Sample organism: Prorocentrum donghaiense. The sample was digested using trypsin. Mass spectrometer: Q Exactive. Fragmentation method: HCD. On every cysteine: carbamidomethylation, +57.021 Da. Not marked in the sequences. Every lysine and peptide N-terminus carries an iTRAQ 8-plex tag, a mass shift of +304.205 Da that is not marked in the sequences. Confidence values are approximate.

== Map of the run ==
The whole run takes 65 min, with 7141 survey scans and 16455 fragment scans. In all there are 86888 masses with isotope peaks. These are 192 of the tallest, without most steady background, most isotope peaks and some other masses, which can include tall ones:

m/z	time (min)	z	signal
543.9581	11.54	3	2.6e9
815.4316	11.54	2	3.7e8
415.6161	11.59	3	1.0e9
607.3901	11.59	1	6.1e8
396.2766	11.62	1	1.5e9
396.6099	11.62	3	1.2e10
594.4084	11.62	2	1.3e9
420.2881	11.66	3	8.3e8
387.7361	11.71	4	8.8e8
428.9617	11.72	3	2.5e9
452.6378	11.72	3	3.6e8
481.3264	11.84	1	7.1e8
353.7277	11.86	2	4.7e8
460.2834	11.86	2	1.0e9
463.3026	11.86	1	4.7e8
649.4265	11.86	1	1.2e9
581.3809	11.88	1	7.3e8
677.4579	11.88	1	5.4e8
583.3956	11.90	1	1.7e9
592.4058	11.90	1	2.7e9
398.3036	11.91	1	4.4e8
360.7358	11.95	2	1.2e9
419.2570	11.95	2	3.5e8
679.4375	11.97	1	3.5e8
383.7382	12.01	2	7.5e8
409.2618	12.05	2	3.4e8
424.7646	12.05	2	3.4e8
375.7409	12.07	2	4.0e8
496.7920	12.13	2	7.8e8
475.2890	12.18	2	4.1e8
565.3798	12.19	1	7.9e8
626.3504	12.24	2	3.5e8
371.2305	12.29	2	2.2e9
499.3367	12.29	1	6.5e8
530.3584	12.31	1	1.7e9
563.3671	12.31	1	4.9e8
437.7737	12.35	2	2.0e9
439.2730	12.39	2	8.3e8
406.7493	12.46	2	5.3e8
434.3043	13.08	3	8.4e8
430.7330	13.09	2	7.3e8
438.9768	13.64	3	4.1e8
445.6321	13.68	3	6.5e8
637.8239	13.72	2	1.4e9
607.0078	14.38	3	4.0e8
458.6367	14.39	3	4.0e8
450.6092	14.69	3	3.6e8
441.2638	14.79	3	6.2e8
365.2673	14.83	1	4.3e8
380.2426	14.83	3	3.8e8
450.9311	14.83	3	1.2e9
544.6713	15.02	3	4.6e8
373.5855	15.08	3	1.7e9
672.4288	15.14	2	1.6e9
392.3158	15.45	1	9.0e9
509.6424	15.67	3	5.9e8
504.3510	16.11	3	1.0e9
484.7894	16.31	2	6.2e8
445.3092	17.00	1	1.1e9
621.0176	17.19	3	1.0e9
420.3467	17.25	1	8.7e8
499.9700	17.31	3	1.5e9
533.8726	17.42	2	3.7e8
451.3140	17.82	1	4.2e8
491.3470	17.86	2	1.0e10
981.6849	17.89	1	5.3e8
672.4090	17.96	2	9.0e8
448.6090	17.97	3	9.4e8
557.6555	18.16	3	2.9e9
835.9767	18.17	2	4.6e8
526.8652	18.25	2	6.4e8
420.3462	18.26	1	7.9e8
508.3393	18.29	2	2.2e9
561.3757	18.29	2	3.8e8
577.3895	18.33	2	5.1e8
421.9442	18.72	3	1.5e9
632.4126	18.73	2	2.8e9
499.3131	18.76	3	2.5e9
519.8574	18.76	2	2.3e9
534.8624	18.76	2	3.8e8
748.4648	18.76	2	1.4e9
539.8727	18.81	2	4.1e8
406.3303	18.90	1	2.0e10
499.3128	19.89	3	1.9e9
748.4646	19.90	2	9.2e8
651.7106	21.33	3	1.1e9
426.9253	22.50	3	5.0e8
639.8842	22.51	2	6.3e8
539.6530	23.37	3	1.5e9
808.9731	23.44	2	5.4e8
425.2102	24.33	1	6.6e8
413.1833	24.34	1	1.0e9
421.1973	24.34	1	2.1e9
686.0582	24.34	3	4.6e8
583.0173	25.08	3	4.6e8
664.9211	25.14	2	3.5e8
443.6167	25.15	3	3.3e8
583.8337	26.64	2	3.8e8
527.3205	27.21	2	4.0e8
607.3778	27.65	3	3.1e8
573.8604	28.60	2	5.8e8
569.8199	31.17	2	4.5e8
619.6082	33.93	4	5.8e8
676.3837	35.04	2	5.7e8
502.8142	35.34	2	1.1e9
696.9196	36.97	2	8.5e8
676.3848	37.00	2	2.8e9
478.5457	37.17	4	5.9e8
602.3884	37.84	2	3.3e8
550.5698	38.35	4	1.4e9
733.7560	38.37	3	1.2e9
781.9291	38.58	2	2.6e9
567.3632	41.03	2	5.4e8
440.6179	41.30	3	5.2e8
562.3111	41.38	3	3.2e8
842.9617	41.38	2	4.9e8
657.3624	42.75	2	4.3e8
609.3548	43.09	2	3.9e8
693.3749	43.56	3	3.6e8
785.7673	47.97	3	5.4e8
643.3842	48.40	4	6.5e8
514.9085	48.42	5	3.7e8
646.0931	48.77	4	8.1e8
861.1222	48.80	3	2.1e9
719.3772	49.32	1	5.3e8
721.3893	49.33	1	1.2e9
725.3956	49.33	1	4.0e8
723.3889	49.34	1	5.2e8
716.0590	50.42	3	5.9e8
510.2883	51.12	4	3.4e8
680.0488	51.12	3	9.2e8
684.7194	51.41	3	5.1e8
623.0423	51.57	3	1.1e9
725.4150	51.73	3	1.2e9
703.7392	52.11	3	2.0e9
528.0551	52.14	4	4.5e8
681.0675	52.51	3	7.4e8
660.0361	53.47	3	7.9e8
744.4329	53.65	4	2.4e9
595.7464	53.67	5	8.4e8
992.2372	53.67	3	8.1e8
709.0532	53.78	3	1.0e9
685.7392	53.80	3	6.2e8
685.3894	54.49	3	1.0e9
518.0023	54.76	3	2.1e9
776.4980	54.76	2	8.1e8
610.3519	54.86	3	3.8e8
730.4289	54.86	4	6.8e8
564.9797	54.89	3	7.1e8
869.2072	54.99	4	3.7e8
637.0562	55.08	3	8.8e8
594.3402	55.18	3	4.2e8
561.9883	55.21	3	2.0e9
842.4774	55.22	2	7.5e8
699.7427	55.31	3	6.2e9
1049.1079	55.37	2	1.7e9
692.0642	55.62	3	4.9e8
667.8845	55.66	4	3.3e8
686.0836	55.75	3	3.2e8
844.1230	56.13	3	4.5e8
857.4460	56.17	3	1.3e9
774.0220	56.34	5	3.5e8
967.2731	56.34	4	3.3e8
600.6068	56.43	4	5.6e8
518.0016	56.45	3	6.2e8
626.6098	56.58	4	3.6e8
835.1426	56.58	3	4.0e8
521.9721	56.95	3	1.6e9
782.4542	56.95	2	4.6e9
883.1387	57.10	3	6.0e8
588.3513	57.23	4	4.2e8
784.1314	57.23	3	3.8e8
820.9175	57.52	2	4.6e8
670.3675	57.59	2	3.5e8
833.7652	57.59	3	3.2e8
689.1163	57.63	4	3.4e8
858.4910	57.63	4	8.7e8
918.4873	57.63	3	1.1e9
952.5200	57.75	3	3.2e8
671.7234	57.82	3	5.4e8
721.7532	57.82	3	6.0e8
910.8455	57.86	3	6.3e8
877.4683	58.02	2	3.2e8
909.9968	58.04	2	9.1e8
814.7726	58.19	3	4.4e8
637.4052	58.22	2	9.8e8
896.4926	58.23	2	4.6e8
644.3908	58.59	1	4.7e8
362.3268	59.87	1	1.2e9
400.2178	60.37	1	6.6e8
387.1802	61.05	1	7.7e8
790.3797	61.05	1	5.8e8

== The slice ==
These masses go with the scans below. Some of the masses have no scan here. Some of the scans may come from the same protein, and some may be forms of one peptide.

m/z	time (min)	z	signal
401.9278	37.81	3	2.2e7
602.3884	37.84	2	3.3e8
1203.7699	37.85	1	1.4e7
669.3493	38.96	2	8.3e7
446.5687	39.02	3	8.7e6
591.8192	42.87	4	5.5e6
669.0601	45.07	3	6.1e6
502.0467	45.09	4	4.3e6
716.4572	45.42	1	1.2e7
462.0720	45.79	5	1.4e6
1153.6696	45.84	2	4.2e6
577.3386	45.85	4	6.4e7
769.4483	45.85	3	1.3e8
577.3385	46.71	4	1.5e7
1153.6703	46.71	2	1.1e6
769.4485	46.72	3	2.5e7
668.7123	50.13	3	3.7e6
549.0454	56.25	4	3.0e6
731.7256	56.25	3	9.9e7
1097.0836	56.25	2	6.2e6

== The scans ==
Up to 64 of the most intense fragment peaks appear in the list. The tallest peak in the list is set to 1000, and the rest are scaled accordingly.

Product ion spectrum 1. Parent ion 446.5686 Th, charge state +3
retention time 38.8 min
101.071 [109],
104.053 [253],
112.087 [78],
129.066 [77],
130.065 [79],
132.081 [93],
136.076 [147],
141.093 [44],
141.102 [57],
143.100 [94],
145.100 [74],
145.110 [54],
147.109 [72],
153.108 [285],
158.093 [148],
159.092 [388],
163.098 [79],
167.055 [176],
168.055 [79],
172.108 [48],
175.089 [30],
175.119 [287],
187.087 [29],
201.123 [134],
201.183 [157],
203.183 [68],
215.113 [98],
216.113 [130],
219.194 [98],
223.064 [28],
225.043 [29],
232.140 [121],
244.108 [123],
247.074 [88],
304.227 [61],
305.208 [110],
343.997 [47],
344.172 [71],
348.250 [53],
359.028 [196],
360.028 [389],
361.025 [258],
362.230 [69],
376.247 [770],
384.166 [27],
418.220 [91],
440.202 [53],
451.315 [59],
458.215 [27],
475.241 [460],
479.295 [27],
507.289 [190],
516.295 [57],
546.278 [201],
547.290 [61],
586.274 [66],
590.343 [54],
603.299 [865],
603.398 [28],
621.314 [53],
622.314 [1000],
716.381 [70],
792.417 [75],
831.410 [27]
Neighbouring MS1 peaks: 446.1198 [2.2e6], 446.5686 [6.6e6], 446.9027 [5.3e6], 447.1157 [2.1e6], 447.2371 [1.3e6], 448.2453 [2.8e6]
ID: AMDIGAGWGR (99%)
From: sphingolipid C(9)-methyltransferase (PCOR1329_LOCUS10257, A0ABN9QDN5, Prorocentrum cordatum)
Annotated peaks: 101.07 internal-GA-CO, 104.05 immonium M, 112.09 immonium R-NH3, 129.07 internal-GA, 158.09 y1-NH3, 159.09 immonium W, 175.12 y1, 215.11 y2-NH3, 216.11 internal-GW-CO, 232.14 y2, 244.11 internal-GW, 247.07 internal-MD, 348.25 a1, 376.25 b1, 418.22 y3, 458.22 y4-NH3, 475.24 y4, 479.30 a2, 507.29 b2, 546.28 y5, 586.27 y6-NH3, 603.30 y6, 622.31 b3, 716.38 y7, 792.42 b5, 831.41 y8

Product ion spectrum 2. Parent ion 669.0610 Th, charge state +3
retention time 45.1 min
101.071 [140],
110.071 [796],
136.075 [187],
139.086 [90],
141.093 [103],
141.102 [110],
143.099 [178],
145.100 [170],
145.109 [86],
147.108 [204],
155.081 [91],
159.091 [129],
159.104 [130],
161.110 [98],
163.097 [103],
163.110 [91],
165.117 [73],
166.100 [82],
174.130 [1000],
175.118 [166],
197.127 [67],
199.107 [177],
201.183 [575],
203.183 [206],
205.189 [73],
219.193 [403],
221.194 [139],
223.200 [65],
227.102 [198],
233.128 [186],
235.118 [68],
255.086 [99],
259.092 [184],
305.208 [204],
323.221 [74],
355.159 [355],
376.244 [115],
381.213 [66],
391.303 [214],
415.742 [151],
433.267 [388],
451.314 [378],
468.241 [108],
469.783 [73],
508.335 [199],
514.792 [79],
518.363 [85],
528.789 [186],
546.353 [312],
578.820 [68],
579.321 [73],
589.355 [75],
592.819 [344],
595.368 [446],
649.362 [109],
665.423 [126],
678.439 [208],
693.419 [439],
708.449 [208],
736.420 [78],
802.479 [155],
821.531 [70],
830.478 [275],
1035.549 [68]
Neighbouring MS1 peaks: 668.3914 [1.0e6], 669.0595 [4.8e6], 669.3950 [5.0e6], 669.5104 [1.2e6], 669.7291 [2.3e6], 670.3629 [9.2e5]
ID: QLFHPEQLISGK (99%)
From: Tubulin alpha chain (PCOR1329_LOCUS12374, A0ABN9QL57, Prorocentrum cordatum)
Annotated peaks: 101.07 immonium Q, 110.07 immonium H, 305.21 cleaved tag, 355.16 internal-PEQ, 415.74 b4²⁺, 433.27 b1, 451.31 y1, 468.24 internal-PEQL, 508.34 y2, 528.79 b6²⁺, 546.35 b2, 592.82 b7²⁺, 595.37 y3, 649.36 b8²⁺, 665.42 a3, 693.42 b3, 708.45 y4, 802.48 a4, 821.53 y5, 830.48 b4

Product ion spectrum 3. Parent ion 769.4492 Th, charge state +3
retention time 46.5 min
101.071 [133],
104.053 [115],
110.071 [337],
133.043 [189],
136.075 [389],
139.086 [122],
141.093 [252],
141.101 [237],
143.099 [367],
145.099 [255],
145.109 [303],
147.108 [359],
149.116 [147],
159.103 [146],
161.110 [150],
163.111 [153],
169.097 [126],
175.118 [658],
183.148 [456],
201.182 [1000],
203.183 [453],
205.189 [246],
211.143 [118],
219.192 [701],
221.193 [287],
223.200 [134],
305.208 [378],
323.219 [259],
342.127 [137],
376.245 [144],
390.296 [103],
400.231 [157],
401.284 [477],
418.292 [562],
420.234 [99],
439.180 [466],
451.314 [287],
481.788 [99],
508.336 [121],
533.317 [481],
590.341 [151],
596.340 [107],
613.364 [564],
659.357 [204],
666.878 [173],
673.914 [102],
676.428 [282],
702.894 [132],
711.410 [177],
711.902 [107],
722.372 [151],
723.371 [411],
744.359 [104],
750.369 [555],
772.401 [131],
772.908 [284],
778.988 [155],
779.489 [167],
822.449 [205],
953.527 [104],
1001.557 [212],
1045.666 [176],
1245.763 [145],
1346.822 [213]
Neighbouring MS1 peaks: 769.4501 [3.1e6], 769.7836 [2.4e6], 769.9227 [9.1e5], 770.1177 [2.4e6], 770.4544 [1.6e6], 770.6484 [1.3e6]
ID: IN(deam)GCPITTVKPDILR (99%)
From: PDZ domain-containing protein (PCOR1329_LOCUS12230, A0ABN9QIG8, Prorocentrum cordatum)
Annotated peaks: 133.04 immonium C(cam), 175.12 y1, 390.30 a1, 401.28 y3, 418.29 b1, 533.32 b2, 590.34 b3, 596.34 y5-NH3, 613.36 y5, 673.91 y9²⁺, 722.37 a4, 750.37 b4, 778.99 y11²⁺, 779.49 y11²⁺ 13C, 953.53 b12²⁺, 1001.56 b13-NH3²⁺, 1045.67 y6, 1245.76 y8, 1346.82 y9

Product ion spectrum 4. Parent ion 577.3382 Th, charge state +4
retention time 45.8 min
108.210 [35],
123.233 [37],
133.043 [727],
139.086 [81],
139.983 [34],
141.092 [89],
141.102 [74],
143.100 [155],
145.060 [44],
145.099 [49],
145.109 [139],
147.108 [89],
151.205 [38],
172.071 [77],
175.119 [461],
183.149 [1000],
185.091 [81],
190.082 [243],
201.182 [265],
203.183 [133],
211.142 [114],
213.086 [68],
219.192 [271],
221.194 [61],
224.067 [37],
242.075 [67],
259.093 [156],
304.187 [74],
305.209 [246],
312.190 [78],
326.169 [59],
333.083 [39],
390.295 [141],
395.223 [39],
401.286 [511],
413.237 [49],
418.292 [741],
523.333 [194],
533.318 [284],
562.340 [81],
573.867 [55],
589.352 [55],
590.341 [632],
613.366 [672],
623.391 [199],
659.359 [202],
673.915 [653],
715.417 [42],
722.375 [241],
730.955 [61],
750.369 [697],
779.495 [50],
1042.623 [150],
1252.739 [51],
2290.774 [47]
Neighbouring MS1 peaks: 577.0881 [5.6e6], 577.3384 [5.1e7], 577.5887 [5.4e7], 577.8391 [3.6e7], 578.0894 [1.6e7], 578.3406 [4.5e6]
Same neutral mass as scan 3, at another charge. Shared peaks include scan 3's b1, b2, b3, b4, y1, y3, y5 and y9²⁺.
ID: IN(deam)GCPITTVKPDILR (99%)
From: PDZ domain-containing protein (PCOR1329_LOCUS12230, A0ABN9QIG8, Prorocentrum cordatum)
Annotated peaks: 133.04 immonium C(cam), 175.12 y1, 183.15 internal-PI-CO, 185.09 internal-PD-CO, 211.14 internal-PI, 213.09 internal-PD, 305.21 cleaved tag, 312.19 internal-PIT, 326.17 internal-PDI, 333.08 internal-N(deam)GC, 390.30 a1, 401.29 y3, 413.24 internal-PITT, 418.29 b1, 523.33 y6²⁺, 533.32 b2, 562.34 a3, 590.34 b3, 613.37 y5, 623.39 y8²⁺, 673.92 y9²⁺, 722.38 a4, 750.37 b4

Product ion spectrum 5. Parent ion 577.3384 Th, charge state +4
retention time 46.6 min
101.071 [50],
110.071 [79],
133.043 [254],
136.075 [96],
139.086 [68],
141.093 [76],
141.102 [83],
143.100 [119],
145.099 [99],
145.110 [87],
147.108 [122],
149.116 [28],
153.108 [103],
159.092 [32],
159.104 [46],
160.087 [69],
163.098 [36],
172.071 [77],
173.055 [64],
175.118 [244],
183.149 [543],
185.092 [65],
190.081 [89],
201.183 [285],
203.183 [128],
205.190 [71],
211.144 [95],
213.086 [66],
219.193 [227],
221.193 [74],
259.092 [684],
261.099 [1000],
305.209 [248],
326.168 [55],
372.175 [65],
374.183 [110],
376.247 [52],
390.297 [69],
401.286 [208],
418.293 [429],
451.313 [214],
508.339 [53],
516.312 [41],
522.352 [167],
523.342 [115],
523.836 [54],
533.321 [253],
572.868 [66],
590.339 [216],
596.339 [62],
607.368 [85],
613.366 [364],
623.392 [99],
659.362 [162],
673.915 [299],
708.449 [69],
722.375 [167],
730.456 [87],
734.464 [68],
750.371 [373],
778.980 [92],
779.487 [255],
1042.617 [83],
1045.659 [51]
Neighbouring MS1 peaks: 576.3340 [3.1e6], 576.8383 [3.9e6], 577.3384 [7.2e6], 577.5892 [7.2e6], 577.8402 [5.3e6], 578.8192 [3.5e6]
The same precursor as scan 4. Shared peaks include that scan's b3, b4, y1, y3, y5, y6²⁺, y8²⁺ and y9²⁺.
ID: IN(deam)GCPITTVKPDILR (99%)
From: PDZ domain-containing protein (PCOR1329_LOCUS12230, A0ABN9QIG8, Prorocentrum cordatum)
Annotated peaks: 133.04 immonium C(cam), 175.12 y1, 305.21 cleaved tag, 326.17 internal-PDI, 390.30 a1, 401.29 y3, 418.29 b1, 516.31 y4, 523.34 y6²⁺, 533.32 b2, 572.87 y7²⁺, 590.34 b3, 596.34 y5-NH3, 613.37 y5, 623.39 y8²⁺, 673.92 y9²⁺, 722.38 a4, 730.46 y10²⁺, 734.46 internal-TTVK, 750.37 b4, 778.98 y11²⁺, 1045.66 y6

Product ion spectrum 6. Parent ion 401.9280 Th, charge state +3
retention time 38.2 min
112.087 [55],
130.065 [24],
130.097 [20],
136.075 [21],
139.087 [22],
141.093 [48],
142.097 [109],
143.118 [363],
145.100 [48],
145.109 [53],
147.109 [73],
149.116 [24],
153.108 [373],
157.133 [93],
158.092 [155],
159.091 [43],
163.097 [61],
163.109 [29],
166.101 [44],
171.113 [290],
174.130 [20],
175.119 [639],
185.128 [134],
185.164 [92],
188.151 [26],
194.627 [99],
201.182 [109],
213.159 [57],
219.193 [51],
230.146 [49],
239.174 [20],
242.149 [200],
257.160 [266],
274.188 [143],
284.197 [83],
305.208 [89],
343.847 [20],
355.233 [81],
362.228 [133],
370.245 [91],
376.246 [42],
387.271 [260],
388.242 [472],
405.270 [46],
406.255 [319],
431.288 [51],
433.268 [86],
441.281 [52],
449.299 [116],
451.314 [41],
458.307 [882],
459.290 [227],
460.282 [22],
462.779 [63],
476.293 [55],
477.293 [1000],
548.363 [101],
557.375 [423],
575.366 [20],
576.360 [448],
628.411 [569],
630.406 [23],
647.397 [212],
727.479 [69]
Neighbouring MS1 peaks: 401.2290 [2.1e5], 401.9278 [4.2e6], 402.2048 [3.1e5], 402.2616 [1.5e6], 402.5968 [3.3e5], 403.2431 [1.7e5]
ID: TAVAVALVR (99%)
From: PDZ domain-containing protein (PCOR1329_LOCUS12230, A0ABN9QIG8, Prorocentrum cordatum)
Annotated peaks: 112.09 immonium R-NH3, 143.12 internal-AV-CO, 157.13 internal-AL-CO, 158.09 y1-NH3, 171.11 internal-AV, 175.12 y1, 185.13 internal-AL, 185.16 internal-LV-CO, 213.16 internal-LV, 242.15 internal-AVA, 257.16 y2-NH3, 274.19 y2, 284.20 internal-VAL, 355.23 internal-AVAL, 370.25 y3-NH3, 387.27 y3, 406.26 b1, 441.28 y4-NH3, 449.30 a2, 458.31 y4, 459.29 b2-H2O, 477.29 b2, 548.36 a3, 557.38 y5, 576.36 b3, 628.41 y6, 647.40 b4, 727.48 y7

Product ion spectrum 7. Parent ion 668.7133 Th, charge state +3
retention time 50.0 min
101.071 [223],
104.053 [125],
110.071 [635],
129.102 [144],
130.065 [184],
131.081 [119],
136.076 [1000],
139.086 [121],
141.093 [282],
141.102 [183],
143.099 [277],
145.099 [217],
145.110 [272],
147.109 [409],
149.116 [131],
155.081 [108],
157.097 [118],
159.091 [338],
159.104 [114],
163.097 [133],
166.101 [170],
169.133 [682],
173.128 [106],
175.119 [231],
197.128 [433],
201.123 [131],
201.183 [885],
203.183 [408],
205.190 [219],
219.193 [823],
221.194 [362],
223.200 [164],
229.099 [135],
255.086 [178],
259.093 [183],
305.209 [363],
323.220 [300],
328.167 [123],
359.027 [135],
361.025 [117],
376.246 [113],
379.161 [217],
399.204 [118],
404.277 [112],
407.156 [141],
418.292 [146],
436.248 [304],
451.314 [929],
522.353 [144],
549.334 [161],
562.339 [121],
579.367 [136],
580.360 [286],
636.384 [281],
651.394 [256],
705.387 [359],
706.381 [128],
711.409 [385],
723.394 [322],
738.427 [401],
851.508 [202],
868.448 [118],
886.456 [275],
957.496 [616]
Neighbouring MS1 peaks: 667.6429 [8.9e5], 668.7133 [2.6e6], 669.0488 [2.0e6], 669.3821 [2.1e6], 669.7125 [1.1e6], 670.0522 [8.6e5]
ID: MLSSYAPVISAEK (99%)
From: Tubulin alpha chain (PCOR1329_LOCUS12374, A0ABN9QL57, Prorocentrum cordatum)
Annotated peaks: 104.05 immonium M, 136.08 immonium Y, 305.21 cleaved tag, 436.25 b1, 451.31 y1, 549.33 b2, 562.34 y2-H2O, 580.36 y2, 651.39 y3, 705.39 b4-H2O, 723.39 b4, 738.43 y4, 851.51 y5, 868.45 b5-H2O, 886.46 b5, 957.50 b6

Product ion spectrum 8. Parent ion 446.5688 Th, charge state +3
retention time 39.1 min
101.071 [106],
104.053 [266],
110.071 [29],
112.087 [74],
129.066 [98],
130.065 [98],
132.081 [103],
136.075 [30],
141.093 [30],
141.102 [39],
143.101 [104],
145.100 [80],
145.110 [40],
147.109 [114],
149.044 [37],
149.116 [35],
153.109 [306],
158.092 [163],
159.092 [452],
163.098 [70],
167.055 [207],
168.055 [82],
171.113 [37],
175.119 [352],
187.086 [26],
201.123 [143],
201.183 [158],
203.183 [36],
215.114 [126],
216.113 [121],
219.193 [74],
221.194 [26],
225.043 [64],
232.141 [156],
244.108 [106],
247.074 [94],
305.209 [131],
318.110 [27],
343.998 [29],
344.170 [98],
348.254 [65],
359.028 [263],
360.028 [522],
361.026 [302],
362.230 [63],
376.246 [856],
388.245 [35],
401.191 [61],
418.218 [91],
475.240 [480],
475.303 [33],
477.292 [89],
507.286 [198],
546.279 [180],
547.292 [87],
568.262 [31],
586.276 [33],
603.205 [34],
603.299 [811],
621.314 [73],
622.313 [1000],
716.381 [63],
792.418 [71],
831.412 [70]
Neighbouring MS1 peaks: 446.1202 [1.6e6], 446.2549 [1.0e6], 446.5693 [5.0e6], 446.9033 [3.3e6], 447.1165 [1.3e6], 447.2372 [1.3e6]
The same precursor as scan 1 and at about the same time. Recurring here: that scan's y1, y2, y3, y4, y5, y6, y7 and y8.
ID: AMDIGAGWGR (99%)
From: sphingolipid C(9)-methyltransferase (PCOR1329_LOCUS10257, A0ABN9QDN5, Prorocentrum cordatum)
Annotated peaks: 101.07 internal-GA-CO, 104.05 immonium M, 112.09 immonium R-NH3, 129.07 internal-GA, 158.09 y1-NH3, 159.09 immonium W, 171.11 internal-IG, 175.12 y1, 215.11 y2-NH3, 216.11 internal-GW-CO, 232.14 y2, 244.11 internal-GW, 247.07 internal-MD, 305.21 cleaved tag, 348.25 a1, 376.25 b1, 401.19 y3-NH3, 418.22 y3, 475.24 y4, 507.29 b2, 546.28 y5, 586.28 y6-NH3, 603.30 y6, 622.31 b3, 716.38 y7, 792.42 b5, 831.41 y8

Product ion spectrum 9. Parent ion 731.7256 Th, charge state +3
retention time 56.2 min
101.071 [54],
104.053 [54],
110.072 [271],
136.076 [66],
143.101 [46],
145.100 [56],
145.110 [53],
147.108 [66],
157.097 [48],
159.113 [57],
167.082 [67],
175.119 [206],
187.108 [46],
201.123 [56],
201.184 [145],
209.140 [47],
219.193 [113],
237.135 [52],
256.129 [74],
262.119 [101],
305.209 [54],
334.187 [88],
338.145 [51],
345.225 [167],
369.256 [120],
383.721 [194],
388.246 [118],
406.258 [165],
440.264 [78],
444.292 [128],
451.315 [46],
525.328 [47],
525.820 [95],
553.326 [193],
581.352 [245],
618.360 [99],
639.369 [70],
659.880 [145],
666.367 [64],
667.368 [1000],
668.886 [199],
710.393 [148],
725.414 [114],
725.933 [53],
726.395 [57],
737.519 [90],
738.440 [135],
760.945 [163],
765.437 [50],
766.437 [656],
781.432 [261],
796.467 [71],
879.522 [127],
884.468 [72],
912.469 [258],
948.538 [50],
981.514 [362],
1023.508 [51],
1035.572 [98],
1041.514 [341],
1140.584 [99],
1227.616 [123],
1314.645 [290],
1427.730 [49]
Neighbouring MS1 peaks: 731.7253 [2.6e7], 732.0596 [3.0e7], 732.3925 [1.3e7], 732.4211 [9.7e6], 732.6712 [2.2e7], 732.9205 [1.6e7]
ID: TFNVISSVEMAEHVGIR (99%)
From: sphingolipid C(9)-methyltransferase (PCOR1329_LOCUS10257, A0ABN9QDN5, Prorocentrum cordatum)
Annotated peaks: 104.05 immonium M, 110.07 immonium H, 157.10 internal-VG, 159.11 internal-SV-CO, 175.12 y1, 187.11 internal-SV, 201.12 internal-IS, 209.14 internal-HV-CO, 237.14 internal-HV, 262.12 internal-FN, 338.15 internal-AEH, 345.23 y3, 406.26 b1, 444.29 y4, 525.33 a2, 553.33 b2, 581.35 y5, 639.37 a3, 667.37 b3, 710.39 y6, 738.44 a4, 766.44 b4, 781.43 y7, 879.52 b5, 912.47 y8, 948.54 b6-H2O, 1023.51 y9-H2O, 1035.57 b7-H2O, 1041.51 y9, 1140.58 y10, 1227.62 y11, 1314.65 y12, 1427.73 y13

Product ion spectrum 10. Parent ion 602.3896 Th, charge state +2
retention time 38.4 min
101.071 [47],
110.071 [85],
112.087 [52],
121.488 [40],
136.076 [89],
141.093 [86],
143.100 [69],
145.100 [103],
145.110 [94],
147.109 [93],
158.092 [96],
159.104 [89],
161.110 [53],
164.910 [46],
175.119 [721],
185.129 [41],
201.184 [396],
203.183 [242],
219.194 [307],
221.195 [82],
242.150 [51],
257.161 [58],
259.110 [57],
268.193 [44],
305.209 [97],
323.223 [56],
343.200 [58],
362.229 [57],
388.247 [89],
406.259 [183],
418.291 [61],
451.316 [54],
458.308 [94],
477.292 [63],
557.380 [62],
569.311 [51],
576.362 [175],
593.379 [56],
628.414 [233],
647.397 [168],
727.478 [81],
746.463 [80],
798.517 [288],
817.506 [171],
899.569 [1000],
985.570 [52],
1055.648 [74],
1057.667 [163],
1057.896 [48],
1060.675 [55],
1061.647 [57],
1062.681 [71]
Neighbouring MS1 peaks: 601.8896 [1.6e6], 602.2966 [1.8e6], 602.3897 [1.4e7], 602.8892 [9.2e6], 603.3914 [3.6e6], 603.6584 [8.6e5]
Same neutral mass as scan 6, in a different charge state and at about the same time. The peaks in common include that scan's b2, b3, b4, y1, y4, y5, y6 and y7.
ID: TAVAVALVR (99%)
From: PDZ domain-containing protein (PCOR1329_LOCUS12230, A0ABN9QIG8, Prorocentrum cordatum)
Annotated peaks: 112.09 immonium R-NH3, 158.09 y1-NH3, 175.12 y1, 242.15 internal-AVA, 257.16 y2-NH3, 406.26 b1, 458.31 y4, 477.29 b2, 557.38 y5, 576.36 b3, 593.38 prec-H2O²⁺, 628.41 y6, 647.40 b4, 727.48 y7, 746.46 b5, 798.52 y8, 817.51 b6

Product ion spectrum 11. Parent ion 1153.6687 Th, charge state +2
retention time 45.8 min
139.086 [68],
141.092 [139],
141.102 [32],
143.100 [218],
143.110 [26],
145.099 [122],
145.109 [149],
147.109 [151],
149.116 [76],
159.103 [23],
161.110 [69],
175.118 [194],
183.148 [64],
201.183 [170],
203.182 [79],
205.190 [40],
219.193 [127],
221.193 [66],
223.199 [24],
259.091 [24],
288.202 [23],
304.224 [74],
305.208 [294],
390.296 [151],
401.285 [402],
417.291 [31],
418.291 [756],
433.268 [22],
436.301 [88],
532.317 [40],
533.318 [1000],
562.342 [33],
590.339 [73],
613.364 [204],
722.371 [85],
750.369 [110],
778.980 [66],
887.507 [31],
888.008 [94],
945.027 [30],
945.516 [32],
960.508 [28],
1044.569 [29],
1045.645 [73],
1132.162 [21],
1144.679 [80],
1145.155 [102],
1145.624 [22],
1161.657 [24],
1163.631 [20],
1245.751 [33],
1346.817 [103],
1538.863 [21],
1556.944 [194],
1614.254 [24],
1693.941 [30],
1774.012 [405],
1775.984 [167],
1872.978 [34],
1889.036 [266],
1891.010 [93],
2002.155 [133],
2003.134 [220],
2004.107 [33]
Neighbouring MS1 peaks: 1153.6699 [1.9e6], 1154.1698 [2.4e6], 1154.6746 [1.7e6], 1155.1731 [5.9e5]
The same neutral mass as scan 4, in a different charge state and at about the same time. Shared peaks include scan 4's b1, b2, b3, b4, y1, y3 and y5.
ID: IN(deam)GCPITTVKPDILR (99%)
From: PDZ domain-containing protein (PCOR1329_LOCUS12230, A0ABN9QIG8, Prorocentrum cordatum)
Annotated peaks: 175.12 y1, 288.20 y2, 390.30 a1, 401.29 y3, 418.29 b1, 533.32 b2, 562.34 a3, 590.34 b3, 613.36 y5, 722.37 a4, 750.37 b4, 778.98 y11²⁺, 887.51 y13²⁺, 945.03 y14²⁺, 960.51 b6, 1045.65 y6, 1145.16 prec-NH3²⁺, 1346.82 y9, 1556.94 y11, 1774.01 y13, 1889.04 y14

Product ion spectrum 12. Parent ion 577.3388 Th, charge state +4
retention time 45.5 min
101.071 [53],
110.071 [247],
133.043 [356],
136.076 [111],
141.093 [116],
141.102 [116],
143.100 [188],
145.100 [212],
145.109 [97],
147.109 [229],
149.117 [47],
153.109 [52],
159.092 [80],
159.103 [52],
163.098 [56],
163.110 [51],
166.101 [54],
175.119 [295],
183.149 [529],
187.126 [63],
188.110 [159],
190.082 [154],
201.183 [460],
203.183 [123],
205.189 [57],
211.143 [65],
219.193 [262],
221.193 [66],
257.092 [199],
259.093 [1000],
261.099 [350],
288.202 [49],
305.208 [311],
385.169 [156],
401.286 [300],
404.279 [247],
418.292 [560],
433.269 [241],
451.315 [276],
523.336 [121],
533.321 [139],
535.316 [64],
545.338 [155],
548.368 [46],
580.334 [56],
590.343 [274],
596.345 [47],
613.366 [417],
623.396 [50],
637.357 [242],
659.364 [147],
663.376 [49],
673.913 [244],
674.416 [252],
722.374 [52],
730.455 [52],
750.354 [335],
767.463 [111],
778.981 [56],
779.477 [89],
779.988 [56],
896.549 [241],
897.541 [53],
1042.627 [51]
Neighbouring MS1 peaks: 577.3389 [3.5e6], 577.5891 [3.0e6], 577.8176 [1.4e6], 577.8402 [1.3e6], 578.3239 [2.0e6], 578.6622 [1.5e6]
The same neutral mass as scan 3, in a different charge state. Shared peaks include that scan's b1, b2, b3, y1, y3, y5, y9²⁺ and y11²⁺.
ID: IN(deam)GCPITTVKPDILR (90%)
From: PDZ domain-containing protein (PCOR1329_LOCUS12230, A0ABN9QIG8, Prorocentrum cordatum)
Annotated peaks: 133.04 immonium C(cam), 175.12 y1, 288.20 y2, 401.29 y3, 418.29 b1, 523.34 y6²⁺, 533.32 b2, 590.34 b3, 596.35 y5-NH3, 613.37 y5, 623.40 y8²⁺, 673.91 y9²⁺, 674.42 y9²⁺ 13C, 730.46 y10²⁺, 778.98 y11²⁺, 779.48 y11²⁺ 13C

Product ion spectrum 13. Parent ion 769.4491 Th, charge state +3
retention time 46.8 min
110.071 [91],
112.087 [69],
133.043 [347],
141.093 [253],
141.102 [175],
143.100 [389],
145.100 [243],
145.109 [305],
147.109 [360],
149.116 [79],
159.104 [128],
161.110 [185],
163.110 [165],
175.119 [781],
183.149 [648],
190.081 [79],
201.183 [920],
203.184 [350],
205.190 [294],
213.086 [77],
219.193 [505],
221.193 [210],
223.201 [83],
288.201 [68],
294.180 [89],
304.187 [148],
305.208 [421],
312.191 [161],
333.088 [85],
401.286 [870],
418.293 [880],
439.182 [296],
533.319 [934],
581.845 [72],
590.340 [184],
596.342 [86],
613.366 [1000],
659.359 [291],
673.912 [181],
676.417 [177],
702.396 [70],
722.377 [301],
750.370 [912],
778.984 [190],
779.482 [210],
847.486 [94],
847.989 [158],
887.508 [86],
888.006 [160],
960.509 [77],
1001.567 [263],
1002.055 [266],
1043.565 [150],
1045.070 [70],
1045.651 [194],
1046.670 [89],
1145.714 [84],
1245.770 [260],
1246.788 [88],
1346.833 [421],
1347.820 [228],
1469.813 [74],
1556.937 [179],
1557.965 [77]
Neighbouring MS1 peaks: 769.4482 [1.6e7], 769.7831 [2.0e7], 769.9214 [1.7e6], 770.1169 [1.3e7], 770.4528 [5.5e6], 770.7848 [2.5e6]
The same precursor as scan 3 and at about the same time. Shared peaks include scan 3's y1, y3, y5, y6, y8, y9, y9²⁺ and y11²⁺.
ID: IN(deam)GCPITTVKPDILR (99%)
From: PDZ domain-containing protein (PCOR1329_LOCUS12230, A0ABN9QIG8, Prorocentrum cordatum)
Annotated peaks: 112.09 immonium R-NH3, 133.04 immonium C(cam), 175.12 y1, 213.09 internal-PD, 288.20 y2, 294.18 internal-PIT-H2O, 305.21 cleaved tag, 312.19 internal-PIT, 401.29 y3, 418.29 b1, 533.32 b2, 590.34 b3, 596.34 y5-NH3, 613.37 y5, 673.91 y9²⁺, 722.38 a4, 750.37 b4, 778.98 y11²⁺, 779.48 y11²⁺ 13C, 847.49 b10²⁺, 847.99 b10²⁺ 13C, 887.51 y13²⁺, 888.01 y13²⁺ 13C, 960.51 b6, 1001.57 b13-NH3²⁺, 1045.65 y6, 1245.77 y8, 1346.83 y9, 1556.94 y11

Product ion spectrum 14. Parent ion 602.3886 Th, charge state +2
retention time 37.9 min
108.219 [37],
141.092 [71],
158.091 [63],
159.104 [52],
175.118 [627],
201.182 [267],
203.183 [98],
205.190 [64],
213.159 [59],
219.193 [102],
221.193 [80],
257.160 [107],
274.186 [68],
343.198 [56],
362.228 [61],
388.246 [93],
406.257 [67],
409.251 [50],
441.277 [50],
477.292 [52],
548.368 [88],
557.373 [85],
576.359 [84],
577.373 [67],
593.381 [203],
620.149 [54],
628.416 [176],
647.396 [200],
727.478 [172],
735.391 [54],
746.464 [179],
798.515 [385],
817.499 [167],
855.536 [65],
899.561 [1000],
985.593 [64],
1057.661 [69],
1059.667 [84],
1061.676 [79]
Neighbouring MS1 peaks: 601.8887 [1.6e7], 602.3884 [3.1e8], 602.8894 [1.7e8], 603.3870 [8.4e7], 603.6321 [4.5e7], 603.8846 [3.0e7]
Same neutral mass as scan 6, at another charge and at about the same time. Shared peaks include scan 6's b2, b3, b4, y1, y2, y5, y6 and y7.
ID: TAVAVALVR (99%)
From: PDZ domain-containing protein (PCOR1329_LOCUS12230, A0ABN9QIG8, Prorocentrum cordatum)
Annotated peaks: 158.09 y1-NH3, 175.12 y1, 213.16 internal-LV, 257.16 y2-NH3, 274.19 y2, 406.26 b1, 441.28 y4-NH3, 477.29 b2, 548.37 a3, 557.37 y5, 576.36 b3, 593.38 prec-H2O²⁺, 628.42 y6, 647.40 b4, 727.48 y7, 746.46 b5, 798.52 y8, 817.50 b6

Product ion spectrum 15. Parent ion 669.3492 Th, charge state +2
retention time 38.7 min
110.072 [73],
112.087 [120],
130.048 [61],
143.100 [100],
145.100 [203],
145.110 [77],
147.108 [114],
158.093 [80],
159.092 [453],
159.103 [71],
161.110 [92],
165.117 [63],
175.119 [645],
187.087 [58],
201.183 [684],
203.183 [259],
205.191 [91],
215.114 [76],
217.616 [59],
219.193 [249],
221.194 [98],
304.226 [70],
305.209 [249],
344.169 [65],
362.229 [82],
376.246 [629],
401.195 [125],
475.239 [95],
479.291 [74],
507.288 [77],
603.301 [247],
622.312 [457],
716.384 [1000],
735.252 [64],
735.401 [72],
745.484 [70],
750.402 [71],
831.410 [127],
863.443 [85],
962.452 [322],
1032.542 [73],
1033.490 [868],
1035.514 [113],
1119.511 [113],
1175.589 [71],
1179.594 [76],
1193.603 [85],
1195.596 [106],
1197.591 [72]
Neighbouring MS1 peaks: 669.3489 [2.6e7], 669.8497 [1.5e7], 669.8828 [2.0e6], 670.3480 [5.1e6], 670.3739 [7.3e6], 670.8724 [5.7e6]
Same neutral mass as scan 1, in a different charge state and at about the same time. Shared peaks include scan 1's b1, b2, b3, y1, y4, y6, y7 and y8.
ID: AMDIGAGWGR (99%)
From: sphingolipid C(9)-methyltransferase (PCOR1329_LOCUS10257, A0ABN9QDN5, Prorocentrum cordatum)
Annotated peaks: 112.09 immonium R-NH3, 158.09 y1-NH3, 159.09 immonium W, 175.12 y1, 215.11 y2-NH3, 376.25 b1, 401.20 y3-NH3, 475.24 y4, 479.29 a2, 507.29 b2, 603.30 y6, 622.31 b3, 716.38 y7, 735.40 b4, 831.41 y8, 863.44 b6, 962.45 y9

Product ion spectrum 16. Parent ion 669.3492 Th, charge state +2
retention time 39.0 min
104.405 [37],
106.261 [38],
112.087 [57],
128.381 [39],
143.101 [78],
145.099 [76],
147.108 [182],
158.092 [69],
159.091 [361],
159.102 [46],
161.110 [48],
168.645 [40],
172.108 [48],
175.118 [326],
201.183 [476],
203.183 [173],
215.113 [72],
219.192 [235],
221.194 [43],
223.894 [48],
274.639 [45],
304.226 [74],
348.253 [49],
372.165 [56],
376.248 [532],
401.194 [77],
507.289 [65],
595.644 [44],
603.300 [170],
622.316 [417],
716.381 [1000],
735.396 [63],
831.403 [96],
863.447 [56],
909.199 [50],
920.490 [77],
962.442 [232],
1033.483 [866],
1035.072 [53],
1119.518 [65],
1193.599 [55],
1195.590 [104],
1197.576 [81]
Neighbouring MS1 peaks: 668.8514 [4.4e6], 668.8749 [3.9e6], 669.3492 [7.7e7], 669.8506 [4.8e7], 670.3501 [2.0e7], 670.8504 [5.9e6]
Same precursor as scan 15 and at about the same time. Recurring here: that scan's b3, b4, b6, y1, y6, y7, y8 and y9.
ID: AMDIGAGWGR (99%)
From: sphingolipid C(9)-methyltransferase (PCOR1329_LOCUS10257, A0ABN9QDN5, Prorocentrum cordatum)
Annotated peaks: 112.09 immonium R-NH3, 158.09 y1-NH3, 159.09 immonium W, 175.12 y1, 215.11 y2-NH3, 348.25 a1, 372.17 internal-GAGW, 376.25 b1, 401.19 y3-NH3, 507.29 b2, 603.30 y6, 622.32 b3, 716.38 y7, 735.40 b4, 831.40 y8, 863.45 b6, 920.49 b7, 962.44 y9

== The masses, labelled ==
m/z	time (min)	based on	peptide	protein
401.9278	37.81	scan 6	TAVAVALVR	PDZ domain-containing protein (A0ABN9QIG8)
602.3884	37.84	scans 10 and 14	TAVAVALVR	PDZ domain-containing protein (A0ABN9QIG8)
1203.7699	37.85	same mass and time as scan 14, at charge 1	TAVAVALVR	PDZ domain-containing protein (A0ABN9QIG8)
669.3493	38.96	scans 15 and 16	AMDIGAGWGR	sphingolipid C(9)-methyltransferase (A0ABN9QDN5)
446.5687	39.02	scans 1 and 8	AMDIGAGWGR	sphingolipid C(9)-methyltransferase (A0ABN9QDN5)
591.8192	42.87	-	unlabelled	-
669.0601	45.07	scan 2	QLFHPEQLISGK	Tubulin alpha chain (A0ABN9QL57)
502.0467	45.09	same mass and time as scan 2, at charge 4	QLFHPEQLISGK	Tubulin alpha chain (A0ABN9QL57)
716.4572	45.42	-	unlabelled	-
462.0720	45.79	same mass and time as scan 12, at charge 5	IN(deam)GCPITTVKPDILR	PDZ domain-containing protein (A0ABN9QIG8)
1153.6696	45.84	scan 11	IN(deam)GCPITTVKPDILR	PDZ domain-containing protein (A0ABN9QIG8)
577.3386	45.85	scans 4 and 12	IN(deam)GCPITTVKPDILR	PDZ domain-containing protein (A0ABN9QIG8)
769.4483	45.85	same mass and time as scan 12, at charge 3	IN(deam)GCPITTVKPDILR	PDZ domain-containing protein (A0ABN9QIG8)
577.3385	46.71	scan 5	IN(deam)GCPITTVKPDILR	PDZ domain-containing protein (A0ABN9QIG8)
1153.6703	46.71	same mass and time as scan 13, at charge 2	IN(deam)GCPITTVKPDILR	PDZ domain-containing protein (A0ABN9QIG8)
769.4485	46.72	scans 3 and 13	IN(deam)GCPITTVKPDILR	PDZ domain-containing protein (A0ABN9QIG8)
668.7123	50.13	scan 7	MLSSYAPVISAEK	Tubulin alpha chain (A0ABN9QL57)
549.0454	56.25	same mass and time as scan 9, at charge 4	TFNVISSVEMAEHVGIR	sphingolipid C(9)-methyltransferase (A0ABN9QDN5)
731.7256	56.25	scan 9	TFNVISSVEMAEHVGIR	sphingolipid C(9)-methyltransferase (A0ABN9QDN5)
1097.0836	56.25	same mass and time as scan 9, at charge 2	TFNVISSVEMAEHVGIR	sphingolipid C(9)-methyltransferase (A0ABN9QDN5)

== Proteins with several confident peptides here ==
- Scans 1, 8, 9, 15 and 16: 2 peptides of sphingolipid C(9)-methyltransferase (PCOR1329_LOCUS10257, A0ABN9QDN5, Prorocentrum cordatum). These scans cover residues 191-200 and 254-270 of its 449 residues.
- Scans 2 and 7: 2 peptides of Tubulin alpha chain (PCOR1329_LOCUS12374, A0ABN9QL57, Prorocentrum cordatum). These scans cover residues 152-163 and 335-347 of its 672 residues.
- Scans 3, 4, 5, 6, 10, 11, 12, 13 and 14: 2 peptides of PDZ domain-containing protein (PCOR1329_LOCUS12230, A0ABN9QIG8, Prorocentrum cordatum). These scans cover residues 18-26 and 39-53 of its 764 residues.